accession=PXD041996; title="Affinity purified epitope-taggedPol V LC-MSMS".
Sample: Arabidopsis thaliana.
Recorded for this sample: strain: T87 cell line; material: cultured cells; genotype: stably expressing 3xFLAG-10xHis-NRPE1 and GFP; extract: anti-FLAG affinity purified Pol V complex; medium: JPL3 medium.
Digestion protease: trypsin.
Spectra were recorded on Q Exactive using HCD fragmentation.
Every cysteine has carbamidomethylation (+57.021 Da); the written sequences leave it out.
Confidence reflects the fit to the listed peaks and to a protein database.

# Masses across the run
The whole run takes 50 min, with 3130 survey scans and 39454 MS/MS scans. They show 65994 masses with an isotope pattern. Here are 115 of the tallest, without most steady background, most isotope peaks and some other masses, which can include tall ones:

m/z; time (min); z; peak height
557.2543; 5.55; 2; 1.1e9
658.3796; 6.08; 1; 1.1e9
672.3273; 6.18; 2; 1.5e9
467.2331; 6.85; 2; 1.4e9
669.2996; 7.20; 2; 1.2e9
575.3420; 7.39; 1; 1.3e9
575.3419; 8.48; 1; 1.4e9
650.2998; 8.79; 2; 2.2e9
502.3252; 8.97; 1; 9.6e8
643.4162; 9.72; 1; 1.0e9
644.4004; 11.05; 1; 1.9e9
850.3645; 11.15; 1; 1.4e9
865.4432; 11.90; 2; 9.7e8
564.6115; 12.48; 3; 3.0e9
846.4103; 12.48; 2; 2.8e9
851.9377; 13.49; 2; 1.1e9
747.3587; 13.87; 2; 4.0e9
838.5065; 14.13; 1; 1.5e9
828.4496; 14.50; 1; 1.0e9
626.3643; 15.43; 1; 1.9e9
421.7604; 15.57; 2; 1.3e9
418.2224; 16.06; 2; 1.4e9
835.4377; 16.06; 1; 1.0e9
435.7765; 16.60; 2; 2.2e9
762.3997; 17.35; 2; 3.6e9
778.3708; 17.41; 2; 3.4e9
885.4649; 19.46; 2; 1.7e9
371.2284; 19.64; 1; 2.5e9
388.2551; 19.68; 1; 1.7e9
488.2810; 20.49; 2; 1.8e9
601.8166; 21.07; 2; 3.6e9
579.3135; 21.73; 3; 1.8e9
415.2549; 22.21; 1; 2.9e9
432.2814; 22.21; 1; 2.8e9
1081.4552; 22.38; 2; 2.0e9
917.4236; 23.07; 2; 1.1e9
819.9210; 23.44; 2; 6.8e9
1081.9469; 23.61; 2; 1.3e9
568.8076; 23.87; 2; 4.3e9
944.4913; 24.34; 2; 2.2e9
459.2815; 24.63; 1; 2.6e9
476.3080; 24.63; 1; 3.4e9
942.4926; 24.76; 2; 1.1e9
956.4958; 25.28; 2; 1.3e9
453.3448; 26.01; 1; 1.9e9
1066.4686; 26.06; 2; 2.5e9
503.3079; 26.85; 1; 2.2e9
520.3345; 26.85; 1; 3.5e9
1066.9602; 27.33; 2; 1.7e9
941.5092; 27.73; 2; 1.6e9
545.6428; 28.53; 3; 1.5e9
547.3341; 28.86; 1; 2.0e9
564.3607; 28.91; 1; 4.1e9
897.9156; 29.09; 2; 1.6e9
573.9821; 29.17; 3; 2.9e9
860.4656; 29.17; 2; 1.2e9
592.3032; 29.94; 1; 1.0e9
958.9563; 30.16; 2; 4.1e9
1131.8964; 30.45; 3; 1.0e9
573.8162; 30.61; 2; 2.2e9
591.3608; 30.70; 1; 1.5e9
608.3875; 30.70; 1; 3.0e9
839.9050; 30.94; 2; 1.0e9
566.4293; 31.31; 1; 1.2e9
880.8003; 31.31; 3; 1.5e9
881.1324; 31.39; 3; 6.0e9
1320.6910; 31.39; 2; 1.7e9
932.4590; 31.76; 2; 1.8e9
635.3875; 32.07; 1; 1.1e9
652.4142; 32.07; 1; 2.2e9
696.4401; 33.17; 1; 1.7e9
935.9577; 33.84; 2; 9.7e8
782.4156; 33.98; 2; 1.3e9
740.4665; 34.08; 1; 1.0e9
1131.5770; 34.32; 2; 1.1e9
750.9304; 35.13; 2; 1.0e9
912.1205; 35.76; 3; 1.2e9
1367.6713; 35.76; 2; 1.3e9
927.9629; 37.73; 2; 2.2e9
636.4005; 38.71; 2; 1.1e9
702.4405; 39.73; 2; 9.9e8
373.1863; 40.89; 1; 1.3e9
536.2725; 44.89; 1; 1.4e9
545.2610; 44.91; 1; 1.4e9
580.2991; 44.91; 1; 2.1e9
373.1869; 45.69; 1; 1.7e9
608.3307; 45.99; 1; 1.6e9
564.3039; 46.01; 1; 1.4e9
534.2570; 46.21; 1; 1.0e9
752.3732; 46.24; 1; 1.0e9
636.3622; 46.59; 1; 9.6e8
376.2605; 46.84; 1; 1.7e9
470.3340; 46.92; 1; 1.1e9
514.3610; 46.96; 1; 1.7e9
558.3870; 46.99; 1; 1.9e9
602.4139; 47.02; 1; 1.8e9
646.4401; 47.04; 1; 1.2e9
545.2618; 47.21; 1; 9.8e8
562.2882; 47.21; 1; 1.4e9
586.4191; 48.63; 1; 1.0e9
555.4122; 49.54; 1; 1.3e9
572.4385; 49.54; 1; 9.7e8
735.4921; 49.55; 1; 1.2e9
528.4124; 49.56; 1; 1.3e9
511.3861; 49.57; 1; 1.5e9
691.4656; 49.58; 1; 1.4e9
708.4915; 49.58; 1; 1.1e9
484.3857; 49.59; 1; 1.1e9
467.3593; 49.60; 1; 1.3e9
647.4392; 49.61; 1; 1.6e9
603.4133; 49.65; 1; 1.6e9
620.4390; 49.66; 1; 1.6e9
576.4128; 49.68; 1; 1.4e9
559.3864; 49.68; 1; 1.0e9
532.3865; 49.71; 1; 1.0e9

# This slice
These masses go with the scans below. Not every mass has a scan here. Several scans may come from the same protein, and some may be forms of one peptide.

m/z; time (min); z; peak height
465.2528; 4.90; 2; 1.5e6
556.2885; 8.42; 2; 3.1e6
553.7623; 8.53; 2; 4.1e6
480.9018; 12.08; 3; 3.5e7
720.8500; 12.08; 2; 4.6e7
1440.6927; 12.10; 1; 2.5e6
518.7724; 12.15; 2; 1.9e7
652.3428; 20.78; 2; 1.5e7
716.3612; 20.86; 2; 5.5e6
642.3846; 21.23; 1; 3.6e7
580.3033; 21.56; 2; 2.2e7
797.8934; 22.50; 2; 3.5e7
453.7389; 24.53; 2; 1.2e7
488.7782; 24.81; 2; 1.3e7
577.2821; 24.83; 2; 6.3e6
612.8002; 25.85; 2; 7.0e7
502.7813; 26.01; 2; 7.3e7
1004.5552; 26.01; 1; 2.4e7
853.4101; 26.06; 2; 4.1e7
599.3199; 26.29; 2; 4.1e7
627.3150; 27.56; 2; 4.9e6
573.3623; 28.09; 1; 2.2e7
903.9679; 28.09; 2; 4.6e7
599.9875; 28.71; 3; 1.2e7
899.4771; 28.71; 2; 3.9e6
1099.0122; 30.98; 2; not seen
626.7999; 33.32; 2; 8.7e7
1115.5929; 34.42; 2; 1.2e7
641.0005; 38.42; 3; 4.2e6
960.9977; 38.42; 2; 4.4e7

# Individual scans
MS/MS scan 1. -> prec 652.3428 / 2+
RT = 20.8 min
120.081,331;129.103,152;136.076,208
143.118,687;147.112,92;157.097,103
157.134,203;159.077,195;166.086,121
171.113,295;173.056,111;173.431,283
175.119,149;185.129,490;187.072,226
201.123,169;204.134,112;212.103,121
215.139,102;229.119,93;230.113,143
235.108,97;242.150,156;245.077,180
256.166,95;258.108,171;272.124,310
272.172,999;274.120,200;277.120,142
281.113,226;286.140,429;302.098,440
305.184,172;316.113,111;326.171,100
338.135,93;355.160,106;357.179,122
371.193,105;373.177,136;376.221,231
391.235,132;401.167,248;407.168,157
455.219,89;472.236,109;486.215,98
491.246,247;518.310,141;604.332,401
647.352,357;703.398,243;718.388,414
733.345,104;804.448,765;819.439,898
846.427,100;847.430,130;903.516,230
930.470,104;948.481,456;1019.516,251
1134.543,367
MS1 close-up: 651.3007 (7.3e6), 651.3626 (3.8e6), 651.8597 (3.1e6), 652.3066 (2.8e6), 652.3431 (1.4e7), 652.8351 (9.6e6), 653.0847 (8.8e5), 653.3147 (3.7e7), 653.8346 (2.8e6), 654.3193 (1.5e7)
Leading candidate: VGDEVTVLDATGK
Chance of being right: 0.99
Source protein: Dihydropyrimidinase (PYD2, Q9FMP3)
Matched peaks:
ion	m/z
y1 +K	147.112
y2 +G	204.134
y3 +T	305.184
y4 +A	376.221
y5 +D	491.246
y6 +L	604.332
y7 +V	703.398
y8 +T	804.448
y9 +V	903.516
b2 +VG	157.097
b3 +D	272.124
b4 +E	401.167
a2	129.103
internal-ATG-H2O	212.103
internal-ATG	230.113
internal-GDE	302.098

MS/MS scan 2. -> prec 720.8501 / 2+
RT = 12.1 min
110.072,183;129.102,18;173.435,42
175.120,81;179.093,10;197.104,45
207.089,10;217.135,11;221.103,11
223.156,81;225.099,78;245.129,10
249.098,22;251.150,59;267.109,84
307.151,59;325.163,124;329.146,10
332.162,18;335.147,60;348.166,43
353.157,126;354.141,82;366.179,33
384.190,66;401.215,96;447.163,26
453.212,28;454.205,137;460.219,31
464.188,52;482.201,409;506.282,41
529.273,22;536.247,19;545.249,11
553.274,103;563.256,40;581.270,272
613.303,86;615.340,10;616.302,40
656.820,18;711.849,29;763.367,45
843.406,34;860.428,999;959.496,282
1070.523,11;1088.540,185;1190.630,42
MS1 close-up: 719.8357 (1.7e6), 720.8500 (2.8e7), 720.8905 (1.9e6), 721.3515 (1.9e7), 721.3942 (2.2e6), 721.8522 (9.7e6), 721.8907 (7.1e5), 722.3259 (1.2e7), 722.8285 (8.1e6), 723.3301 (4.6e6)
Leading candidate: GASHEVPFSQPER
Chance of being right: 0.99
Source protein: Serine carboxypeptidase-like 45 (SCPL45, Q93Y09)
Matched peaks:
ion	m/z
y1 +R	175.120
y3 +PE	401.215
y4 +Q	529.273
y5 +S	616.302
y7 +PF	860.428
y8 +V	959.496
y9 +E	1088.540
y10^2+ +H	613.303
y11^2+ +S	656.820
b4	353.157
b5 +E	482.201
b6 +V	581.270
y3-NH3	384.190
y7-NH3	843.406
y9-H2O	1070.523
b4-H2O	335.147
b5-H2O	464.188
b6-H2O	563.256
a4	325.163
a5	454.205
a6	553.274
p-H2O^2+	711.849
internal-SH-CO	197.104
internal-SH-H2O	207.089
internal-PF-CO	217.135
internal-SH	225.099
internal-PF	245.129
internal-HE-H2O	249.098
internal-HE	267.109
internal-PFS	332.162
internal-HEV-H2O	348.166
internal-SHE	354.141
internal-HEV	366.179
internal-SHEV	453.212
internal-PFSQ	460.219
imm H	110.072

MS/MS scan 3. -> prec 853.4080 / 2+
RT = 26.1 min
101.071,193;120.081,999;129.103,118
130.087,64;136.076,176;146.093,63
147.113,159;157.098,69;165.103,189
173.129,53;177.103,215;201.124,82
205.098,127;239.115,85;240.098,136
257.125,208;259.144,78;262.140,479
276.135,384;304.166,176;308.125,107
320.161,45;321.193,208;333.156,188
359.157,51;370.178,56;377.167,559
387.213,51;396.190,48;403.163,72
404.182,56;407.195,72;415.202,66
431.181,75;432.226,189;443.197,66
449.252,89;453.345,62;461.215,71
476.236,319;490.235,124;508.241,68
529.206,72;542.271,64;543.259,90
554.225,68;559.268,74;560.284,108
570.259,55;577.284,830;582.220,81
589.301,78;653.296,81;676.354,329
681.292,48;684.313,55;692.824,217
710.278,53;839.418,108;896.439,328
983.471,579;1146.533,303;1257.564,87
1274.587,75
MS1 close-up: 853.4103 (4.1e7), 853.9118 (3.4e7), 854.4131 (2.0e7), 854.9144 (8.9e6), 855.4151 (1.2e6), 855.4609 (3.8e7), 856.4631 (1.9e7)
Leading candidate: VGFQQYSGYVTVDDK
Chance of being right: 0.99
Source protein: Serine carboxypeptidase-like 45 (SCPL45, Q93Y09)
Matched peaks:
ion	m/z
y1 +K	147.113
y2 +D	262.140
y3 +D	377.167
y4 +V	476.236
y5 +T	577.284
y6 +V	676.354
y7 +Y	839.418
y8 +G	896.439
y9 +S	983.471
y10 +Y	1146.533
y11 +Q	1274.587
b2 +VG	157.098
b3 +F	304.166
b4 +Q	432.226
b5 +Q	560.284
y1-NH3	130.087
y3-H2O	359.157
y5-H2O	559.268
y11-NH3	1257.564
y12-H2O^2+	692.824
b4-NH3	415.202
b5-H2O	542.271
b5-NH3	543.259
a2	129.103
internal-VT-CO	173.129
internal-GF-CO	177.103
internal-VT	201.124
internal-GF	205.098
internal-QQ	257.125
internal-FQ	276.135
internal-YSG	308.125
internal-GYV	320.161
internal-GFQ	333.156
internal-SGYV	407.195
internal-TVDD	431.181
internal-GFQQ	461.215
imm Q	101.071
imm F	120.081
imm Y	136.076

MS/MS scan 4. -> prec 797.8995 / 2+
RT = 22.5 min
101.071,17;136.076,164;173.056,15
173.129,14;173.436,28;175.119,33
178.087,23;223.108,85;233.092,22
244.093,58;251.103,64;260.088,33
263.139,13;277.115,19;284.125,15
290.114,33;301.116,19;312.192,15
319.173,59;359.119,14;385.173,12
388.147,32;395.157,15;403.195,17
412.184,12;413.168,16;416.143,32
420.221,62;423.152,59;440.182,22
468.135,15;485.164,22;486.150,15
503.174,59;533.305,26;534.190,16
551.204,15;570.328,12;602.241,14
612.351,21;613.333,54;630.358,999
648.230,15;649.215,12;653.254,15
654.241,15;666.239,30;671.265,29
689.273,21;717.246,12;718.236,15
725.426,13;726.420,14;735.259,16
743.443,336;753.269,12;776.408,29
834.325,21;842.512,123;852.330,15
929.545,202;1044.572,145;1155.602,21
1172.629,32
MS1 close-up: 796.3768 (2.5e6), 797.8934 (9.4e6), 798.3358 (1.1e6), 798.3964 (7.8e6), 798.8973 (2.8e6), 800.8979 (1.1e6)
Leading candidate: YSGDQDSVIPLTGSR
Chance of being right: 0.90
Source protein: Serine carboxypeptidase-like 45 (SCPL45, Q93Y09) (or a close relative)
Matched peaks:
ion	m/z
y1 +R	175.119
y3 +GS	319.173
y4 +T	420.221
y5 +L	533.305
y6 +P	630.358
y7 +I	743.443
y8 +V	842.512
y9 +S	929.545
y10 +D	1044.572
y11 +Q	1172.629
b2 +YS	251.103
b4 +GD	423.152
b6 +QD	666.239
b7 +S	753.269
y4-NH3	403.195
y6-H2O	612.351
y6-NH3	613.333
y7-H2O	725.426
y7-NH3	726.420
y11-NH3	1155.602
b2-H2O	233.092
b3-H2O	290.114
b5-NH3	534.190
b6-H2O	648.230
b6-NH3	649.215
b7-H2O	735.259
b8-H2O	834.325
a2	223.108
a4	395.157
internal-GD	173.056
internal-DQ	244.093
internal-SGD	260.088
internal-GDQ	301.116
internal-PLT	312.192
internal-DQD	359.119
internal-SGDQ	388.147
internal-GDQD	416.143
imm Q	101.071
imm Y	136.076

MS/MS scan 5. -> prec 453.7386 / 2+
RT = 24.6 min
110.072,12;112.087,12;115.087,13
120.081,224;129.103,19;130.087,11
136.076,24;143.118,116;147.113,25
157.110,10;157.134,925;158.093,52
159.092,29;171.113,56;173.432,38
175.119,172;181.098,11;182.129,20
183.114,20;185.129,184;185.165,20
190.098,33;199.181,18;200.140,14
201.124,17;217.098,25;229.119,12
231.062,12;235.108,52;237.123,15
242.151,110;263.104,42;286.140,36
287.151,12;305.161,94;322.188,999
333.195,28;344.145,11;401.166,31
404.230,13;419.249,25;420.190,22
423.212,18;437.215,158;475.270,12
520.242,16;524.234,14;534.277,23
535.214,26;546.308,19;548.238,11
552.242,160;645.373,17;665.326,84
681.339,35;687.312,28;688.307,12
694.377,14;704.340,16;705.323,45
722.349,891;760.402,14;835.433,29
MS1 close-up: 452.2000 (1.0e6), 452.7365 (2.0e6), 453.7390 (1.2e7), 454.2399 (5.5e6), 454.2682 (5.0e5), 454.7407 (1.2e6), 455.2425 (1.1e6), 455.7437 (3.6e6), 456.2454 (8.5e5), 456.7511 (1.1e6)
Leading candidate: ALGLDDFR
Chance of being right: 0.99
Source protein: Dihydropyrimidinase (PYD2, Q9FMP3)
Matched peaks:
ion	m/z
y1 +R	175.119
y2 +F	322.188
y3 +D	437.215
y4 +D	552.242
y5 +L	665.326
y6 +G	722.349
y7 +L	835.433
b2 +AL	185.129
b3 +G	242.151
y1-H2O	157.110
y1-NH3	158.093
y2-NH3	305.161
y3-NH3	420.190
y4-NH3	535.214
y6-H2O	704.340
y6-NH3	705.323
a2	157.134
internal-LG-CO	143.118
internal-LG	171.113
internal-LD-CO	201.124
internal-LD	229.119
internal-DD	231.062
internal-DF-CO	235.108
internal-DF	263.104
internal-GLD	286.140
internal-LDD	344.145
internal-GLDD	401.166
imm R-NH3	112.087
imm F	120.081

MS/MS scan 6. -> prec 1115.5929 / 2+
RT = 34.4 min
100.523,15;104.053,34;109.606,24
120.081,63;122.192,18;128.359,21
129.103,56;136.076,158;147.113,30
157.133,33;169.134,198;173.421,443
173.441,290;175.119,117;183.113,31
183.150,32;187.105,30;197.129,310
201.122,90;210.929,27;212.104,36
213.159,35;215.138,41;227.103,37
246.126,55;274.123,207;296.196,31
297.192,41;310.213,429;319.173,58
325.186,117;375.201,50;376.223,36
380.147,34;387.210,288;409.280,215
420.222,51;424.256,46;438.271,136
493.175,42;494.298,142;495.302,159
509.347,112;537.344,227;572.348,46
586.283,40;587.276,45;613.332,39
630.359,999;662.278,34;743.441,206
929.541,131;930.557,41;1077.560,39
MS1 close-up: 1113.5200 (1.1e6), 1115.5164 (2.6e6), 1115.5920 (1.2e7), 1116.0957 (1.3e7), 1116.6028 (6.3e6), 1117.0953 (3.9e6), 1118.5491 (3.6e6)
Compared with scan 4, the neutral mass is about 635.39 Da heavier. Shared peaks include that scan's y1, y3, y4, y6, y7 and y9.
Leading candidate: AGVPVLVYSGDQDSVIPLTGSR
Chance of being right: 0.90
Source protein: Serine carboxypeptidase-like 45 (SCPL45, Q93Y09)
Matched peaks:
ion	m/z
y1 +R	175.119
y3 +GS	319.173
y4 +T	420.222
y6 +PL	630.359
y7 +I	743.441
y9 +SV	929.541
b4	325.186
b5 +V	424.256
b6 +L	537.344
y6-NH3	613.332
a4	297.192
a6	509.347
internal-VPV	296.196
internal-PVL	310.213
internal-LVY	376.223
internal-VPVL	409.280
internal-PVLVY	572.348
imm Y	136.076

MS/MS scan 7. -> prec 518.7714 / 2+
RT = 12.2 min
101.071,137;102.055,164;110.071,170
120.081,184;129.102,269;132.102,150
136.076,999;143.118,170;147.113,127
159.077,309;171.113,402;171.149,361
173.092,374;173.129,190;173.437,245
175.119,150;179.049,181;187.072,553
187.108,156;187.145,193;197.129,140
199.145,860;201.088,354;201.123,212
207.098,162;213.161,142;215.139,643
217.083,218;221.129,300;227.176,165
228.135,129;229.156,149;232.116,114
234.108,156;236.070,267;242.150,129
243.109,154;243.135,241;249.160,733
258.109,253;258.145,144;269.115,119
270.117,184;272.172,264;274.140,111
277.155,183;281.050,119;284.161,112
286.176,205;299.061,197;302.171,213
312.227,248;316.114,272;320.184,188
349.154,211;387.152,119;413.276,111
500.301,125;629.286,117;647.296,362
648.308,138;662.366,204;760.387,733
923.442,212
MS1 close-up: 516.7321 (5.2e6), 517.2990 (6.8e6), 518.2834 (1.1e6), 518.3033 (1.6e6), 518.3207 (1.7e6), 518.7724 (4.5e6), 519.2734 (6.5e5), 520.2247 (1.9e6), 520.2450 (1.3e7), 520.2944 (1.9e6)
Leading candidate: LYLENQEK
Chance of being right: 0.95
Source protein: Clathrin light chain 2 (CLC2, O04209)
Matched peaks:
ion	m/z
y1 +K	147.113
y5	647.296
y6 +L	760.387
y7 +Y	923.442
b2 +LY	277.155
y1-H2O	129.102
y2-H2O	258.145
y5-H2O	629.286
a2	249.160
imm Q	101.071
imm E	102.055
imm Y	136.076

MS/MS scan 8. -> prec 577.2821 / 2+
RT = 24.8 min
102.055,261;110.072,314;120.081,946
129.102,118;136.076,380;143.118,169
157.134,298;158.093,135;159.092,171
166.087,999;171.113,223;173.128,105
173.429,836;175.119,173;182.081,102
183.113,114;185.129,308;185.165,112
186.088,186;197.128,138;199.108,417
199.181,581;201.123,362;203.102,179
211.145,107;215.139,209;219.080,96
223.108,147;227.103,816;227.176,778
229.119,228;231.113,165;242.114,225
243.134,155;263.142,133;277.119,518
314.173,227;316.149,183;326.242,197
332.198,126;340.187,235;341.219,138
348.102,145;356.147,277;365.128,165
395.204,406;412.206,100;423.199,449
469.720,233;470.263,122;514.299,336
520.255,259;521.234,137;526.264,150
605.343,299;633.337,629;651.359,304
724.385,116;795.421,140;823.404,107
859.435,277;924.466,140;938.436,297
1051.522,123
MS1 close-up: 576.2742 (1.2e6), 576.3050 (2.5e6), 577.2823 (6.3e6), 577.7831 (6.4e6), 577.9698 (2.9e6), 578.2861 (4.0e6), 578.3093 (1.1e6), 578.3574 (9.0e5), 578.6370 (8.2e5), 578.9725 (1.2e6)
Leading candidate: LDGHPLPEEF
Chance of being right: 0.99
Source protein: Serine carboxypeptidase-like 45 (SCPL45, Q93Y09)
Matched peaks:
ion	m/z
y1 +F	166.087
b2 +LD	229.119
b4 +GH	423.199
b5 +P	520.255
b6 +L	633.337
b8 +PE	859.435
y2-H2O	277.119
a2	201.123
a4	395.204
a6	605.343
internal-LPE	340.187
internal-PEE	356.147
imm E	102.055
imm H	110.072
imm F	120.081

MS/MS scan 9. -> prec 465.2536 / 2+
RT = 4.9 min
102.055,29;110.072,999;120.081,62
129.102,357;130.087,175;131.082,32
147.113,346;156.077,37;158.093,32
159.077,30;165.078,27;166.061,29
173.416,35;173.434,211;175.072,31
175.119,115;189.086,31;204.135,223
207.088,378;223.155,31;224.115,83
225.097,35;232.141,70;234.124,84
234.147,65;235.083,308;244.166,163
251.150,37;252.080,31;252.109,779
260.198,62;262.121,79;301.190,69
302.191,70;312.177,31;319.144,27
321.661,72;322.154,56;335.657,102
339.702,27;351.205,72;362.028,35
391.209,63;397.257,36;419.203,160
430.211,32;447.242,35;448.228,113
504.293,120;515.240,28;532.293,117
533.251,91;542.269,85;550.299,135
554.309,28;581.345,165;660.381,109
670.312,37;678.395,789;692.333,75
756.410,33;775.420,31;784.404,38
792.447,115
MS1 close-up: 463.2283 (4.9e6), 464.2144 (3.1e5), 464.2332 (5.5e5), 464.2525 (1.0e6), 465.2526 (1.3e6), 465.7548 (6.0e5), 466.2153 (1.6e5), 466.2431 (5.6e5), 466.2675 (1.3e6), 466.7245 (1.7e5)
Leading candidate: HNPPSHLK
Chance of being right: 0.99
Source protein: Clathrin light chain 2 (CLC2, O04209)
Matched peaks:
ion	m/z
y1 +K	147.113
y2 +L	260.198
y3 +H	397.257
y5 +PS	581.345
y6 +P	678.395
y6^2+	339.702
y7 +N	792.447
b2 +HN	252.109
b5 +PPS	533.251
b6 +H	670.312
b6^2+	335.657
y1-H2O	129.102
y1-NH3	130.087
y6-H2O	660.381
y7-NH3	775.420
b2-NH3	235.083
b5-H2O	515.240
a2	224.115
internal-SH-H2O	207.088
internal-HL-CO	223.155
internal-SH	225.097
internal-HL	251.150
internal-PSH	322.154
internal-PPSH	419.203
internal-PPSHL	532.293
imm H	110.072

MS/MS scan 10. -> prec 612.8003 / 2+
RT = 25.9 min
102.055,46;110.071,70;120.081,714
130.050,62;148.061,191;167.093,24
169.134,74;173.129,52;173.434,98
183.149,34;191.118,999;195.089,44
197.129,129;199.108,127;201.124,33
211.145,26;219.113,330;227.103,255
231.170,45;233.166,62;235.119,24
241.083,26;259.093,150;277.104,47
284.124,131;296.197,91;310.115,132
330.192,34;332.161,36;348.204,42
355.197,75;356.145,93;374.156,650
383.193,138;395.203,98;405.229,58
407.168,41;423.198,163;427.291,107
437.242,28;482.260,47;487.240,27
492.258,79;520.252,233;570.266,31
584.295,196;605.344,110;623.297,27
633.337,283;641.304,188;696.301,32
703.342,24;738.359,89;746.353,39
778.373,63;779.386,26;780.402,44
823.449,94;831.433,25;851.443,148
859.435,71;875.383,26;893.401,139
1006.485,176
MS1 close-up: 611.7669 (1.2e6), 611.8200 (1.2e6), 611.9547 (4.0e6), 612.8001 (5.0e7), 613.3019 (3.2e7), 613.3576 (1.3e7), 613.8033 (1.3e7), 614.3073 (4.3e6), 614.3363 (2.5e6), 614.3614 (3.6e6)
Leading candidate: AFLDGHPLPEE
Chance of being right: 0.99
Source protein: Serine carboxypeptidase-like 45 (SCPL45, Q93Y09)
Matched peaks:
ion	m/z
y1 +E	148.061
y2 +E	277.104
y3 +P	374.156
y4 +L	487.240
y5 +P	584.295
y7 +GH	778.373
y8 +D	893.401
y9 +L	1006.485
b2 +AF	219.113
b6	641.304
b7 +P	738.359
b8 +L	851.443
y1-H2O	130.050
y2-H2O	259.093
y3-H2O	356.145
y6-H2O	703.342
y8-H2O	875.383
b6-H2O	623.297
a2	191.118
a8	823.449
internal-GH-CO	167.093
internal-PL-CO	183.149
internal-GH	195.089
internal-PE-CO	199.108
internal-PL	211.145
internal-PE	227.103
internal-HP	235.119
internal-DGH	310.115
internal-HPL	348.204
internal-DGHP	407.168
internal-LDGH	423.198
internal-PLPE	437.242
imm E	102.055
imm H	110.071
imm F	120.081

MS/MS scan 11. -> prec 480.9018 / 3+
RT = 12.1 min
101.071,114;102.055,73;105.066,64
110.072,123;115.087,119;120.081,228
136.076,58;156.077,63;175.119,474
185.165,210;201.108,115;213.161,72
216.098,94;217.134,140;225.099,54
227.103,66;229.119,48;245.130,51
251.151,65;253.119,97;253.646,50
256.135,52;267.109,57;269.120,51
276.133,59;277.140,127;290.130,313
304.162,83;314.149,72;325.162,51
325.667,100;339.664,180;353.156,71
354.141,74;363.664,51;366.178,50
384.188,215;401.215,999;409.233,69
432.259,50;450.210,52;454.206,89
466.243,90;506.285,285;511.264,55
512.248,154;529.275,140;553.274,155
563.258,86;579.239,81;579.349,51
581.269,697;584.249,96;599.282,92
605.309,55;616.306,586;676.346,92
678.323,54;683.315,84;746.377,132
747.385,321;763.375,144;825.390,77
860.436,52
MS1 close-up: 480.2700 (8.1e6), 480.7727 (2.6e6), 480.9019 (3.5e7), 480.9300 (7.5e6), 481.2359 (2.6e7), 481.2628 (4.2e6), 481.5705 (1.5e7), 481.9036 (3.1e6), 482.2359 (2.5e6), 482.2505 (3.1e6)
Same neutral mass as scan 2, at another charge and at about the same time. The peaks in common include that scan's b4, b6, y1, y3, y4, y5 and y7.
Leading candidate: GASHEVPFSQPER
Chance of being right: 0.99
Source protein: Serine carboxypeptidase-like 45 (SCPL45, Q93Y09)
Matched peaks:
ion	m/z
y1 +R	175.119
y2 +E	304.162
y3 +P	401.215
y4 +Q	529.275
y5 +S	616.306
y6 +F	763.375
y7 +P	860.436
b3 +GAS	216.098
b4 +H	353.156
b6 +EV	581.269
b7 +P	678.323
b7^2+	339.664
b8 +F	825.390
y3-NH3	384.188
y4-H2O	511.264
y4-NH3	512.248
y4-H2O^2+	256.135
y5-NH3	599.282
b6-H2O	563.258
a2	101.071
a4	325.162
a6	553.274
internal-PF-CO	217.134
internal-SH	225.099
internal-PE	227.103
internal-EV	229.119
internal-PF	245.130
internal-HE	267.109
internal-SHE	354.141
internal-HEV	366.178
imm E	102.055
imm H	110.072
imm F	120.081

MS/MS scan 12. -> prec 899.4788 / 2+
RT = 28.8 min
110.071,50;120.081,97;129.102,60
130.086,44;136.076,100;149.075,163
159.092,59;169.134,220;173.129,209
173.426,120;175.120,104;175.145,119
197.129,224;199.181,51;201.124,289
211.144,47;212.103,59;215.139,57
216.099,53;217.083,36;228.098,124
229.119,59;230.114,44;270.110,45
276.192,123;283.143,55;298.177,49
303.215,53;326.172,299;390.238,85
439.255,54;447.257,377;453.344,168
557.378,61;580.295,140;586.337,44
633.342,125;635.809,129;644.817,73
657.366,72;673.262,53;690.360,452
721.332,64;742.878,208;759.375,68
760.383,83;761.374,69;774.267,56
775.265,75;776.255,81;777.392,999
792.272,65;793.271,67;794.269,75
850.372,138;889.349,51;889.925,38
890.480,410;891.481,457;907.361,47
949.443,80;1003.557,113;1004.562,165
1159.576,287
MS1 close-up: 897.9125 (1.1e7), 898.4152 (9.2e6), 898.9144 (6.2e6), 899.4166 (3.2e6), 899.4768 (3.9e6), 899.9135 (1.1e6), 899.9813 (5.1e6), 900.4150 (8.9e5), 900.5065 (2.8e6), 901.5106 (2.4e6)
Leading candidate: SLLPVEPLVEECEKR
Chance of being right: 0.99
Source protein: Clathrin heavy chain 2 (CHC2, Q0WLB5)
Matched peaks:
ion	m/z
y1 +R	175.120
y2 +K	303.215
y5 +ECE	721.332
y6 +E	850.372
y7 +V	949.443
y9 +PL	1159.576
y9^2+	580.295
y10^2+ +E	644.817
y12^2+ +PV	742.878
b2 +SL	201.124
y10-H2O^2+	635.809
a2	173.129
p-H2O^2+	890.480
internal-PVE	326.172
internal-LPVE	439.255

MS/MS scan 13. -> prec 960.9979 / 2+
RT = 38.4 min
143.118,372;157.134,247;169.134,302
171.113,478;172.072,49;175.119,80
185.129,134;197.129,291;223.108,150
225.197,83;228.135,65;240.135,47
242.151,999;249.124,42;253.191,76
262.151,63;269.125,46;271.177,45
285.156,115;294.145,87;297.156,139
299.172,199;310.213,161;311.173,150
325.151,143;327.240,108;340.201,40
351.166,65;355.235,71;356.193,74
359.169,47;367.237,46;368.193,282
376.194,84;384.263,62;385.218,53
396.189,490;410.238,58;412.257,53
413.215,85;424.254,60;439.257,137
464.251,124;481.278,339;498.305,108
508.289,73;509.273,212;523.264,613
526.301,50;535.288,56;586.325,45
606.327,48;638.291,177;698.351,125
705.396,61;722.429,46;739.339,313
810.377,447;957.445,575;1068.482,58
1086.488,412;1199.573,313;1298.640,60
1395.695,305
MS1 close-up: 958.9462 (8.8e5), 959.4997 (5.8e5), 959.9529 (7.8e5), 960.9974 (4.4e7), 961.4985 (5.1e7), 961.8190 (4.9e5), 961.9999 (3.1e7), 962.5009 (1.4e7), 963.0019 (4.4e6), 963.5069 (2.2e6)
Leading candidate: GIAIGNPVLEFATDFNSR
Chance of being right: 0.99
Source protein: Serine carboxypeptidase-like 45 (SCPL45, Q93Y09)
Matched peaks:
ion	m/z
y1 +R	175.119
y2 +S	262.151
y3 +N	376.194
y4 +F	523.264
y5 +D	638.291
y6 +T	739.339
y7 +A	810.377
y8 +F	957.445
y9 +E	1086.488
y10 +L	1199.573
y11 +V	1298.640
y12 +P	1395.695
y12^2+	698.351
b2 +GI	171.113
b3 +A	242.151
b4 +I	355.235
b5 +G	412.257
b6 +N	526.301
b8 +PV	722.429
y3-NH3	359.169
y9-H2O	1068.482
b6-H2O	508.289
b6-NH3	509.273
b7-NH3	606.327
b8-NH3	705.396
a2	143.118
a4	327.240
a5	384.263
a6	498.305
internal-IA-CO	157.134
internal-PV-CO	169.134
internal-GN	172.072
internal-IA	185.129
internal-PV	197.129
internal-GNP	269.125
internal-IGN	285.156
internal-PVL	310.213
internal-NPV	311.173
internal-AIGN	356.193
internal-GNPV	368.193
internal-NPVL	424.254
internal-PVLE	439.257
internal-PVLEF	586.325

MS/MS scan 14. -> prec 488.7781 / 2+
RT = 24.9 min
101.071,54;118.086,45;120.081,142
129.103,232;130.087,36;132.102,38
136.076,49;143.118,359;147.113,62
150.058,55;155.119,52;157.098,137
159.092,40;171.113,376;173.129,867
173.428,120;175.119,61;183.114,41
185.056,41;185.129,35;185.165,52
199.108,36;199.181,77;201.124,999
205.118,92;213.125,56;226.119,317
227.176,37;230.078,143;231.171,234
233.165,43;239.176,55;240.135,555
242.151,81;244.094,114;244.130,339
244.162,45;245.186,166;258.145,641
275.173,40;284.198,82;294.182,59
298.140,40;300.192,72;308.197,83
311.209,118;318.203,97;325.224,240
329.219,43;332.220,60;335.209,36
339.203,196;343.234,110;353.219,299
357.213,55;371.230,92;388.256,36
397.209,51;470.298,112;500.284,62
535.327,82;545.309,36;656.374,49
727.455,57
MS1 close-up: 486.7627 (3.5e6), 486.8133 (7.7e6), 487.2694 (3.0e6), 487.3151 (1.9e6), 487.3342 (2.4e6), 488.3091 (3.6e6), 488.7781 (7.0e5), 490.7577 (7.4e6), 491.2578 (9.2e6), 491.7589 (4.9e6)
Leading candidate: DNLVFLQK
Chance of being right: 0.90
Source protein: a variant or close relative of Serine carboxypeptidase-like 45 (SCPL45, Q93Y09)
Matched peaks:
ion	m/z
y1 +K	147.113
y2 +Q	275.173
y3 +L	388.256
y4 +F	535.327
b2 +DN	230.078
y1-H2O	129.103
y1-NH3	130.087
y2-NH3	258.145
y3-NH3	371.230
imm Q	101.071
imm F	120.081

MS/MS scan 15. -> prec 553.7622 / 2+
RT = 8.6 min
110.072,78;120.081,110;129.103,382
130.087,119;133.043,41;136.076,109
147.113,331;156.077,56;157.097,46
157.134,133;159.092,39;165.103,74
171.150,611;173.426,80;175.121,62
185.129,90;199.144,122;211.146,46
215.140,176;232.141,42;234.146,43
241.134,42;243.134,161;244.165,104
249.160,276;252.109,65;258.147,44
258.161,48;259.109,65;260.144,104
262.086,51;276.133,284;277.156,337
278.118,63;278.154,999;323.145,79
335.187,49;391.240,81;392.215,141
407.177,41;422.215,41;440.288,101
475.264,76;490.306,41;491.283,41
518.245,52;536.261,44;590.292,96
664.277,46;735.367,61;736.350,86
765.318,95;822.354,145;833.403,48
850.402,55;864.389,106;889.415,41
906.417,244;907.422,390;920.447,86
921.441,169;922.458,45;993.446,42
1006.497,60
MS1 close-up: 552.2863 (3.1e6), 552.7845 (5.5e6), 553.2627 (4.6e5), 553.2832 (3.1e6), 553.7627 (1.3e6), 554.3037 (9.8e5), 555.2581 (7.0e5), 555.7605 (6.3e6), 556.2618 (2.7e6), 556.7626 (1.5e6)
Leading candidate: IEVTCENNK
Chance of being right: 0.90
Source protein: Clathrin light chain 2 (CLC2, O04209)
Matched peaks:
ion	m/z
y1 +K	147.113
y5	664.277
y6 +T	765.318
y7 +V	864.389
y8 +E	993.446
b2 +IE	243.134
y1-H2O	129.103
y1-NH3	130.087
a2	215.140
imm C(cam)	133.043

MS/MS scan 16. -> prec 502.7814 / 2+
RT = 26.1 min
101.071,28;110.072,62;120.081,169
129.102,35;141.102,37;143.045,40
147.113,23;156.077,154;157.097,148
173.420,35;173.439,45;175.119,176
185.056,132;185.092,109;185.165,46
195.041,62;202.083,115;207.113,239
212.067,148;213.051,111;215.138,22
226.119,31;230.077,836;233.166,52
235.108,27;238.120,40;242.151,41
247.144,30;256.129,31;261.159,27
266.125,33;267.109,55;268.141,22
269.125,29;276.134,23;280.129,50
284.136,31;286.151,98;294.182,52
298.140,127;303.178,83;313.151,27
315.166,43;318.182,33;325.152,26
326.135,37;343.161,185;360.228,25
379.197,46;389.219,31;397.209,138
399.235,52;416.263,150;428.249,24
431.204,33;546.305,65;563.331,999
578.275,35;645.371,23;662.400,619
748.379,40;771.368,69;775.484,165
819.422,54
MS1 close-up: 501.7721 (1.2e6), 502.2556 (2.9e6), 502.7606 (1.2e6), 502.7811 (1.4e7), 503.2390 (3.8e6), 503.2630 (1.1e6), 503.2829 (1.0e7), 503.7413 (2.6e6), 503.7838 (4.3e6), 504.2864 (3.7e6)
Leading candidate: DNLVFLQR
Chance of being right: 0.99
Source protein: Serine carboxypeptidase-like 45 (SCPL45, Q93Y09)
Matched peaks:
ion	m/z
y1 +R	175.119
y2 +Q	303.178
y3 +L	416.263
y4 +F	563.331
y5 +V	662.400
y6 +L	775.484
b2 +DN	230.077
b3 +L	343.161
y2-NH3	286.151
y3-NH3	399.235
y4-NH3	546.305
y5-NH3	645.371
b2-H2O	212.067
b2-NH3	213.051
b3-H2O	325.152
b3-NH3	326.135
a2	202.083
a3	315.166
internal-FL-CO	233.166
internal-LQ	242.151
internal-VF	247.144
internal-FL	261.159
internal-LVF	360.228
internal-FLQ	389.219
imm Q	101.071
imm F	120.081

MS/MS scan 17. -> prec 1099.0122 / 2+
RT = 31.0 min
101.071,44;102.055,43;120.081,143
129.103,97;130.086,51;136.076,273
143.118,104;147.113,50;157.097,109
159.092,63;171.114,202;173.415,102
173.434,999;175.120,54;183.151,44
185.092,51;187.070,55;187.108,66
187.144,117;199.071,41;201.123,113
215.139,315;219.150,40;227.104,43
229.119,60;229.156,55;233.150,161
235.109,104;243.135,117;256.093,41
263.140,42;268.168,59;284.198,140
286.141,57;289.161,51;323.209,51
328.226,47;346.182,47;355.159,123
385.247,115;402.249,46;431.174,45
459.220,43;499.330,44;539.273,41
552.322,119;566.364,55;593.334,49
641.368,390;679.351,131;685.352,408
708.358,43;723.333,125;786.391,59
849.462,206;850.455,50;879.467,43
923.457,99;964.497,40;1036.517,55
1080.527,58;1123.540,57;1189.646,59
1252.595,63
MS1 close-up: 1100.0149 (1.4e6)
Leading candidate: VGESVDVCVEDETVNYLNR
Chance of being right: 0.95
Source protein: Serine carboxypeptidase-like 45 (SCPL45, Q93Y09)
Matched peaks:
ion	m/z
y1 +R	175.120
y2 +N	289.161
y3 +L	402.249
y5 +NY	679.351
y7 +TV	879.467
y9 +DE	1123.540
y10 +E	1252.595
b2 +VG	157.097
b3 +E	286.141
b4-H2O	355.159
a2	129.103
imm E	102.055
imm Y	136.076

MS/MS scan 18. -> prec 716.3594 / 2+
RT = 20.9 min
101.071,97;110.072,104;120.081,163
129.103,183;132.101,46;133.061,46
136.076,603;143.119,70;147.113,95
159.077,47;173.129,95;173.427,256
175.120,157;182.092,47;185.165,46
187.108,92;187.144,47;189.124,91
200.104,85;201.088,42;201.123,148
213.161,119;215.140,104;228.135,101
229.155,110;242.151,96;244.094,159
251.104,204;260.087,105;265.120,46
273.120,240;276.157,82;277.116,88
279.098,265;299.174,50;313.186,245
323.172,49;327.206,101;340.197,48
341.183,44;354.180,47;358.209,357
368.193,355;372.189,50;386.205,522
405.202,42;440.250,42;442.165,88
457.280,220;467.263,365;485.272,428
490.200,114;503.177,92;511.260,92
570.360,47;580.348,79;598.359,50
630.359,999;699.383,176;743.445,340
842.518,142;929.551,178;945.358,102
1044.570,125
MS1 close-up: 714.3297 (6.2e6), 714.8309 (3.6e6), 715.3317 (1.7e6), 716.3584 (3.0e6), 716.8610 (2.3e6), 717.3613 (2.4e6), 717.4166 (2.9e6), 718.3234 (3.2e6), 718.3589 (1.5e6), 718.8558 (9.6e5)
Relative to scan 4, the neutral mass is about 163.08 Da lighter. Shared peaks include scan 4's y1, y6, y7, y8, y9 and y10.
Leading candidate: SGDQDSVIPLTGSR
Chance of being right: 0.99
Source protein: Serine carboxypeptidase-like 45 (SCPL45, Q93Y09) (or a close relative)
Matched peaks:
ion	m/z
y1 +R	175.120
y6	630.359
y7 +I	743.445
y8 +V	842.518
y9 +S	929.551
y10 +D	1044.570
b3 +SGD	260.087
b5 +QD	503.177
imm Q	101.071

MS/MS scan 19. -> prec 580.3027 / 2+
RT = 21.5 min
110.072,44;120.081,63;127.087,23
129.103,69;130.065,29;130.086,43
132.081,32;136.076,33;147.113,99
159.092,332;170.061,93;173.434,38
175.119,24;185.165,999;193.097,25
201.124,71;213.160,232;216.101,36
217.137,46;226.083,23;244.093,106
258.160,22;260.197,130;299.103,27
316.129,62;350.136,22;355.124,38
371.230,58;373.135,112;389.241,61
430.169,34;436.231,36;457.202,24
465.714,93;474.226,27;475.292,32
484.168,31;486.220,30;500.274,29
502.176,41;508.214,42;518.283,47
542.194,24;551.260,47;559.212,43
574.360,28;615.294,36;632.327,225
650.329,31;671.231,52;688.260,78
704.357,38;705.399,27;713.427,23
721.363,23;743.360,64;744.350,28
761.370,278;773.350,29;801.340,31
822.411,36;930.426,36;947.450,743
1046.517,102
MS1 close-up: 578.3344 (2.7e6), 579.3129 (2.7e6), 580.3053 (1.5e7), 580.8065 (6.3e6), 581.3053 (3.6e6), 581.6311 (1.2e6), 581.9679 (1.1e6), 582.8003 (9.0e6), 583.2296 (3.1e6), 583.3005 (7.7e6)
Leading candidate: IVWENEELK
Chance of being right: 0.99
Source protein: Dihydropyrimidinase (PYD2, Q9FMP3)
Matched peaks:
ion	m/z
y1 +K	147.113
y2 +L	260.197
y3 +E	389.241
y4 +E	518.283
y5 +N	632.327
y6 +E	761.370
y7 +W	947.450
y7^2+	474.226
y8 +V	1046.517
b2 +IV	213.160
y1-H2O	129.103
y1-NH3	130.086
y3-H2O	371.230
y4-H2O	500.274
y5-NH3	615.294
y6-H2O	743.360
y6-NH3	744.350
y7-NH3	930.426
y7-NH3^2+	465.714
a2	185.165
internal-EN-H2O	226.083
internal-EN	244.093
internal-WE	316.129
internal-ENE-H2O	355.124
internal-ENE	373.135
internal-NEEL	486.220
internal-ENEE	502.176
internal-WENE	559.212
imm W	159.092

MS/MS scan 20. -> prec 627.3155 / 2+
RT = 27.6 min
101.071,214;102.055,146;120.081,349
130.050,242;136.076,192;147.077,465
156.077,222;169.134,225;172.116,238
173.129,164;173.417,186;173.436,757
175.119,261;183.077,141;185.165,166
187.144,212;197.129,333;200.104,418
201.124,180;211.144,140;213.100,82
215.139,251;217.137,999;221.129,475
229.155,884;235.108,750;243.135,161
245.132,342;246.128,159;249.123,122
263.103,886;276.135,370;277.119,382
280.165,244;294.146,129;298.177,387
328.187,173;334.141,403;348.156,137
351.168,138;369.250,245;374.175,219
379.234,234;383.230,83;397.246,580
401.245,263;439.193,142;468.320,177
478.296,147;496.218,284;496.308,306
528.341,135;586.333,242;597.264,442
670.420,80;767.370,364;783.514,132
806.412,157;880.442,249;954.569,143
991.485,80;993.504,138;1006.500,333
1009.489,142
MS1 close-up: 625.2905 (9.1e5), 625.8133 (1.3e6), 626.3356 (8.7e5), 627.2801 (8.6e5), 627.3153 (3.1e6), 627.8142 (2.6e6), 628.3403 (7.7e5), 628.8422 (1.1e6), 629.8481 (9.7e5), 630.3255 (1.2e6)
Leading candidate: MIELGITGPEGH
Chance of being right: 0.99
Source protein: Dihydropyrimidinase (PYD2, Q9FMP3)
Matched peaks:
ion	m/z
y1 +H	156.077
y2 +G	213.100
y4 +PE	439.193
y5 +G	496.218
y6 +T	597.264
y8 +GI	767.370
y9 +L	880.442
y10 +E	1009.489
b2 +MI	245.132
b3 +E	374.175
y10-H2O	991.485
a2	217.137
imm E	102.055

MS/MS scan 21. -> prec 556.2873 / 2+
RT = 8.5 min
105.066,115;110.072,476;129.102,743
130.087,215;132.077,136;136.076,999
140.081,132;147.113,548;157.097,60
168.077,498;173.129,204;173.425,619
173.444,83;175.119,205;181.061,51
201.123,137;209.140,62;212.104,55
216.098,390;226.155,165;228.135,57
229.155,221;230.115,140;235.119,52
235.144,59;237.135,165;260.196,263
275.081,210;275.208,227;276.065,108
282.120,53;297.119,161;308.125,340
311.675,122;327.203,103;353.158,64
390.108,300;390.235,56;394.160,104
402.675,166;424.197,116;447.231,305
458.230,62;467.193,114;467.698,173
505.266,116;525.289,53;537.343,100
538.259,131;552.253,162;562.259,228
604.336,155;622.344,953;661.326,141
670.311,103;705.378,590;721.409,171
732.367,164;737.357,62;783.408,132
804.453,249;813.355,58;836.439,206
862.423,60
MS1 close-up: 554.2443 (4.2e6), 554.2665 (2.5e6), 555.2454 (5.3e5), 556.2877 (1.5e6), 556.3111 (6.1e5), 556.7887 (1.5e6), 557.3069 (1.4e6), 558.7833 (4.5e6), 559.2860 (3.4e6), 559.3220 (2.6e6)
Leading candidate: SGYVTVDDKK
Chance of being right: 0.99
Source protein: Serine carboxypeptidase-like 45 (SCPL45, Q93Y09)
Matched peaks:
ion	m/z
y1 +K	147.113
y2 +K	275.208
y3 +D	390.235
y4 +D	505.266
y5 +V	604.336
y6 +T	705.378
y7 +V	804.453
b3 +SGY	308.125
y1-H2O	129.102
y1-NH3	130.087
imm Y	136.076

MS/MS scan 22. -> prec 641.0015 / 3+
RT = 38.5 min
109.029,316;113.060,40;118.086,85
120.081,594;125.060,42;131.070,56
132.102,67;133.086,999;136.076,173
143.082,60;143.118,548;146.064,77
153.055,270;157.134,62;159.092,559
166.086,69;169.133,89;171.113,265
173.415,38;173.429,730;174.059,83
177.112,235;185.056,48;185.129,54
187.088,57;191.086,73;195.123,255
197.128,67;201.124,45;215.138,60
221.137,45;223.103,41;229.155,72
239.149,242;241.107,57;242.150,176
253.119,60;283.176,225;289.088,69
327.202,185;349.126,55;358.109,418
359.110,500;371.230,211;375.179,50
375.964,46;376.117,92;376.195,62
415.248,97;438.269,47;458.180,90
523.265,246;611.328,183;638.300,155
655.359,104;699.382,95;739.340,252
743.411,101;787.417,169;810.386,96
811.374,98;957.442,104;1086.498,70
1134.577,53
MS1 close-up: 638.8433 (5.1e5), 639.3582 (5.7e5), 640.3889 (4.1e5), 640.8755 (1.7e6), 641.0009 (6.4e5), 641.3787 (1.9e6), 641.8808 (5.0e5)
The same neutral mass as scan 13, in a different charge state and at about the same time. Shared peaks include scan 13's b3, y3, y4, y5, y6, y7, y8 and y9.
Leading candidate: GIAIGNPVLEFATDFNSR
Chance of being right: 0.99
Source protein: Serine carboxypeptidase-like 45 (SCPL45, Q93Y09)
Matched peaks:
ion	m/z
y3 +NSR	376.195
y4 +F	523.265
y5 +D	638.300
y6 +T	739.340
y7 +A	810.386
y8 +F	957.442
y9 +E	1086.498
b2 +GI	171.113
b3 +A	242.150
a2	143.118
imm F	120.081

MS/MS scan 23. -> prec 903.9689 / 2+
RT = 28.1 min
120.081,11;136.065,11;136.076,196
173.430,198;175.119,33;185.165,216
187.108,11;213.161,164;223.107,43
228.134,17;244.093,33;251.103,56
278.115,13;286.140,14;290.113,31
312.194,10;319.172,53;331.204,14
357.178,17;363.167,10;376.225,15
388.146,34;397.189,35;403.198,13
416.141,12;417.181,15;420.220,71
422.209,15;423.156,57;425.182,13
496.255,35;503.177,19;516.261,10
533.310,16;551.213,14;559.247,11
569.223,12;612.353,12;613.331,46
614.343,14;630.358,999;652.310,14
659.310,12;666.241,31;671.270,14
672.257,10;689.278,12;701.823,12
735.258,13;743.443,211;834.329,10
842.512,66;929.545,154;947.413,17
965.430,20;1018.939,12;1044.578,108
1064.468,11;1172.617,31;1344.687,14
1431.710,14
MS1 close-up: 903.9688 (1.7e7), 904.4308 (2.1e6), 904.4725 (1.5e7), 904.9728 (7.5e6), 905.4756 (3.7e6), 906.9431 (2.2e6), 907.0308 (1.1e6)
Compared with scan 4, this peptide measures about 212.14 Da heavier. The peaks in common include scan 4's y4, y5, y6, y7, y8, y9, y10 and y11.
Leading candidate: LVYSGDQDSVIPLTGSR
Chance of being right: 0.99
Source protein: Serine carboxypeptidase-like 45 (SCPL45, Q93Y09)
Matched peaks:
ion	m/z
y1 +R	175.119
y3 +GS	319.172
y4 +T	420.220
y5 +L	533.310
y6 +P	630.358
y7 +I	743.443
y8 +V	842.512
y9 +S	929.545
y10 +D	1044.578
y11 +Q	1172.617
y13 +GD	1344.687
y14 +S	1431.710
b2 +LV	213.161
b3 +Y	376.225
b9	965.430
y4-NH3	403.198
y6-H2O	612.353
y6-NH3	613.331
b9-H2O	947.413
a2	185.165
internal-SV	187.108
internal-YS-CO	223.107
internal-DQ	244.093
internal-YS	251.103
internal-PLT	312.194
internal-SGDQ	388.146
internal-GDQD	416.141
imm Y	136.076

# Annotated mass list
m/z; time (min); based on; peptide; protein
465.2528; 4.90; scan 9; HNPPSHLK; CLC2
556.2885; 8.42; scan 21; SGYVTVDDKK; SCPL45
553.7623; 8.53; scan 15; IEVTCENNK; CLC2
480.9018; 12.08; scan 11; GASHEVPFSQPER; SCPL45
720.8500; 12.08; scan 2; GASHEVPFSQPER; SCPL45
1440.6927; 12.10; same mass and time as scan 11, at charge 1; GASHEVPFSQPER; SCPL45
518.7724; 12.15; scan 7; LYLENQEK; CLC2
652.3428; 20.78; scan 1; VGDEVTVLDATGK; PYD2
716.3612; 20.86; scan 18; SGDQDSVIPLTGSR; SCPL45 (or a close relative)
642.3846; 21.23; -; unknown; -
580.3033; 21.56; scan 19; IVWENEELK; PYD2
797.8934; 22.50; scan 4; YSGDQDSVIPLTGSR; SCPL45 (or a close relative)
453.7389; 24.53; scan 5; ALGLDDFR; PYD2
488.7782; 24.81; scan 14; DNLVFLQK; a variant or close relative of SCPL45
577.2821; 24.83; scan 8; LDGHPLPEEF; SCPL45
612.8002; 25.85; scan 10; AFLDGHPLPEE; SCPL45
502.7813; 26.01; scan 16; DNLVFLQR; SCPL45
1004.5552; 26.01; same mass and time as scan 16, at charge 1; DNLVFLQR; SCPL45
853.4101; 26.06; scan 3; VGFQQYSGYVTVDDK; SCPL45
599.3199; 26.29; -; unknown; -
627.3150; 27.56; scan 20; MIELGITGPEGH; PYD2
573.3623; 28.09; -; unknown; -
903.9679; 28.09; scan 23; LVYSGDQDSVIPLTGSR; SCPL45
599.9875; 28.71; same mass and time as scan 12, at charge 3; SLLPVEPLVEECEKR; CHC2
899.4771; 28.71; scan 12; SLLPVEPLVEECEKR; CHC2
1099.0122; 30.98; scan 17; VGESVDVCVEDETVNYLNR; SCPL45
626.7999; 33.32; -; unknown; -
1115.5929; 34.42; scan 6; AGVPVLVYSGDQDSVIPLTGSR; SCPL45
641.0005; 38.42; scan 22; GIAIGNPVLEFATDFNSR; SCPL45
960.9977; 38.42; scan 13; GIAIGNPVLEFATDFNSR; SCPL45

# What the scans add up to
- Scans 1, 5, 19 and 20: 4 peptides of Dihydropyrimidinase (PYD2, Q9FMP3). These scans cover residues 81-93, 240-251, 369-376 and 479-487 of its 531 residues.
- Scans 2, 3, 4, 6, 8, 10, 11, 13, 14, 16, 17, 18, 21, 22 and 23: 13 peptides of Serine carboxypeptidase-like 45 (SCPL45, Q93Y09) or of its close relatives.
- Scans 7, 9 and 15: 3 peptides of Clathrin light chain 2 (CLC2, O04209). These scans cover residues 131-139, 148-155 and 222-229 of its 258 residues.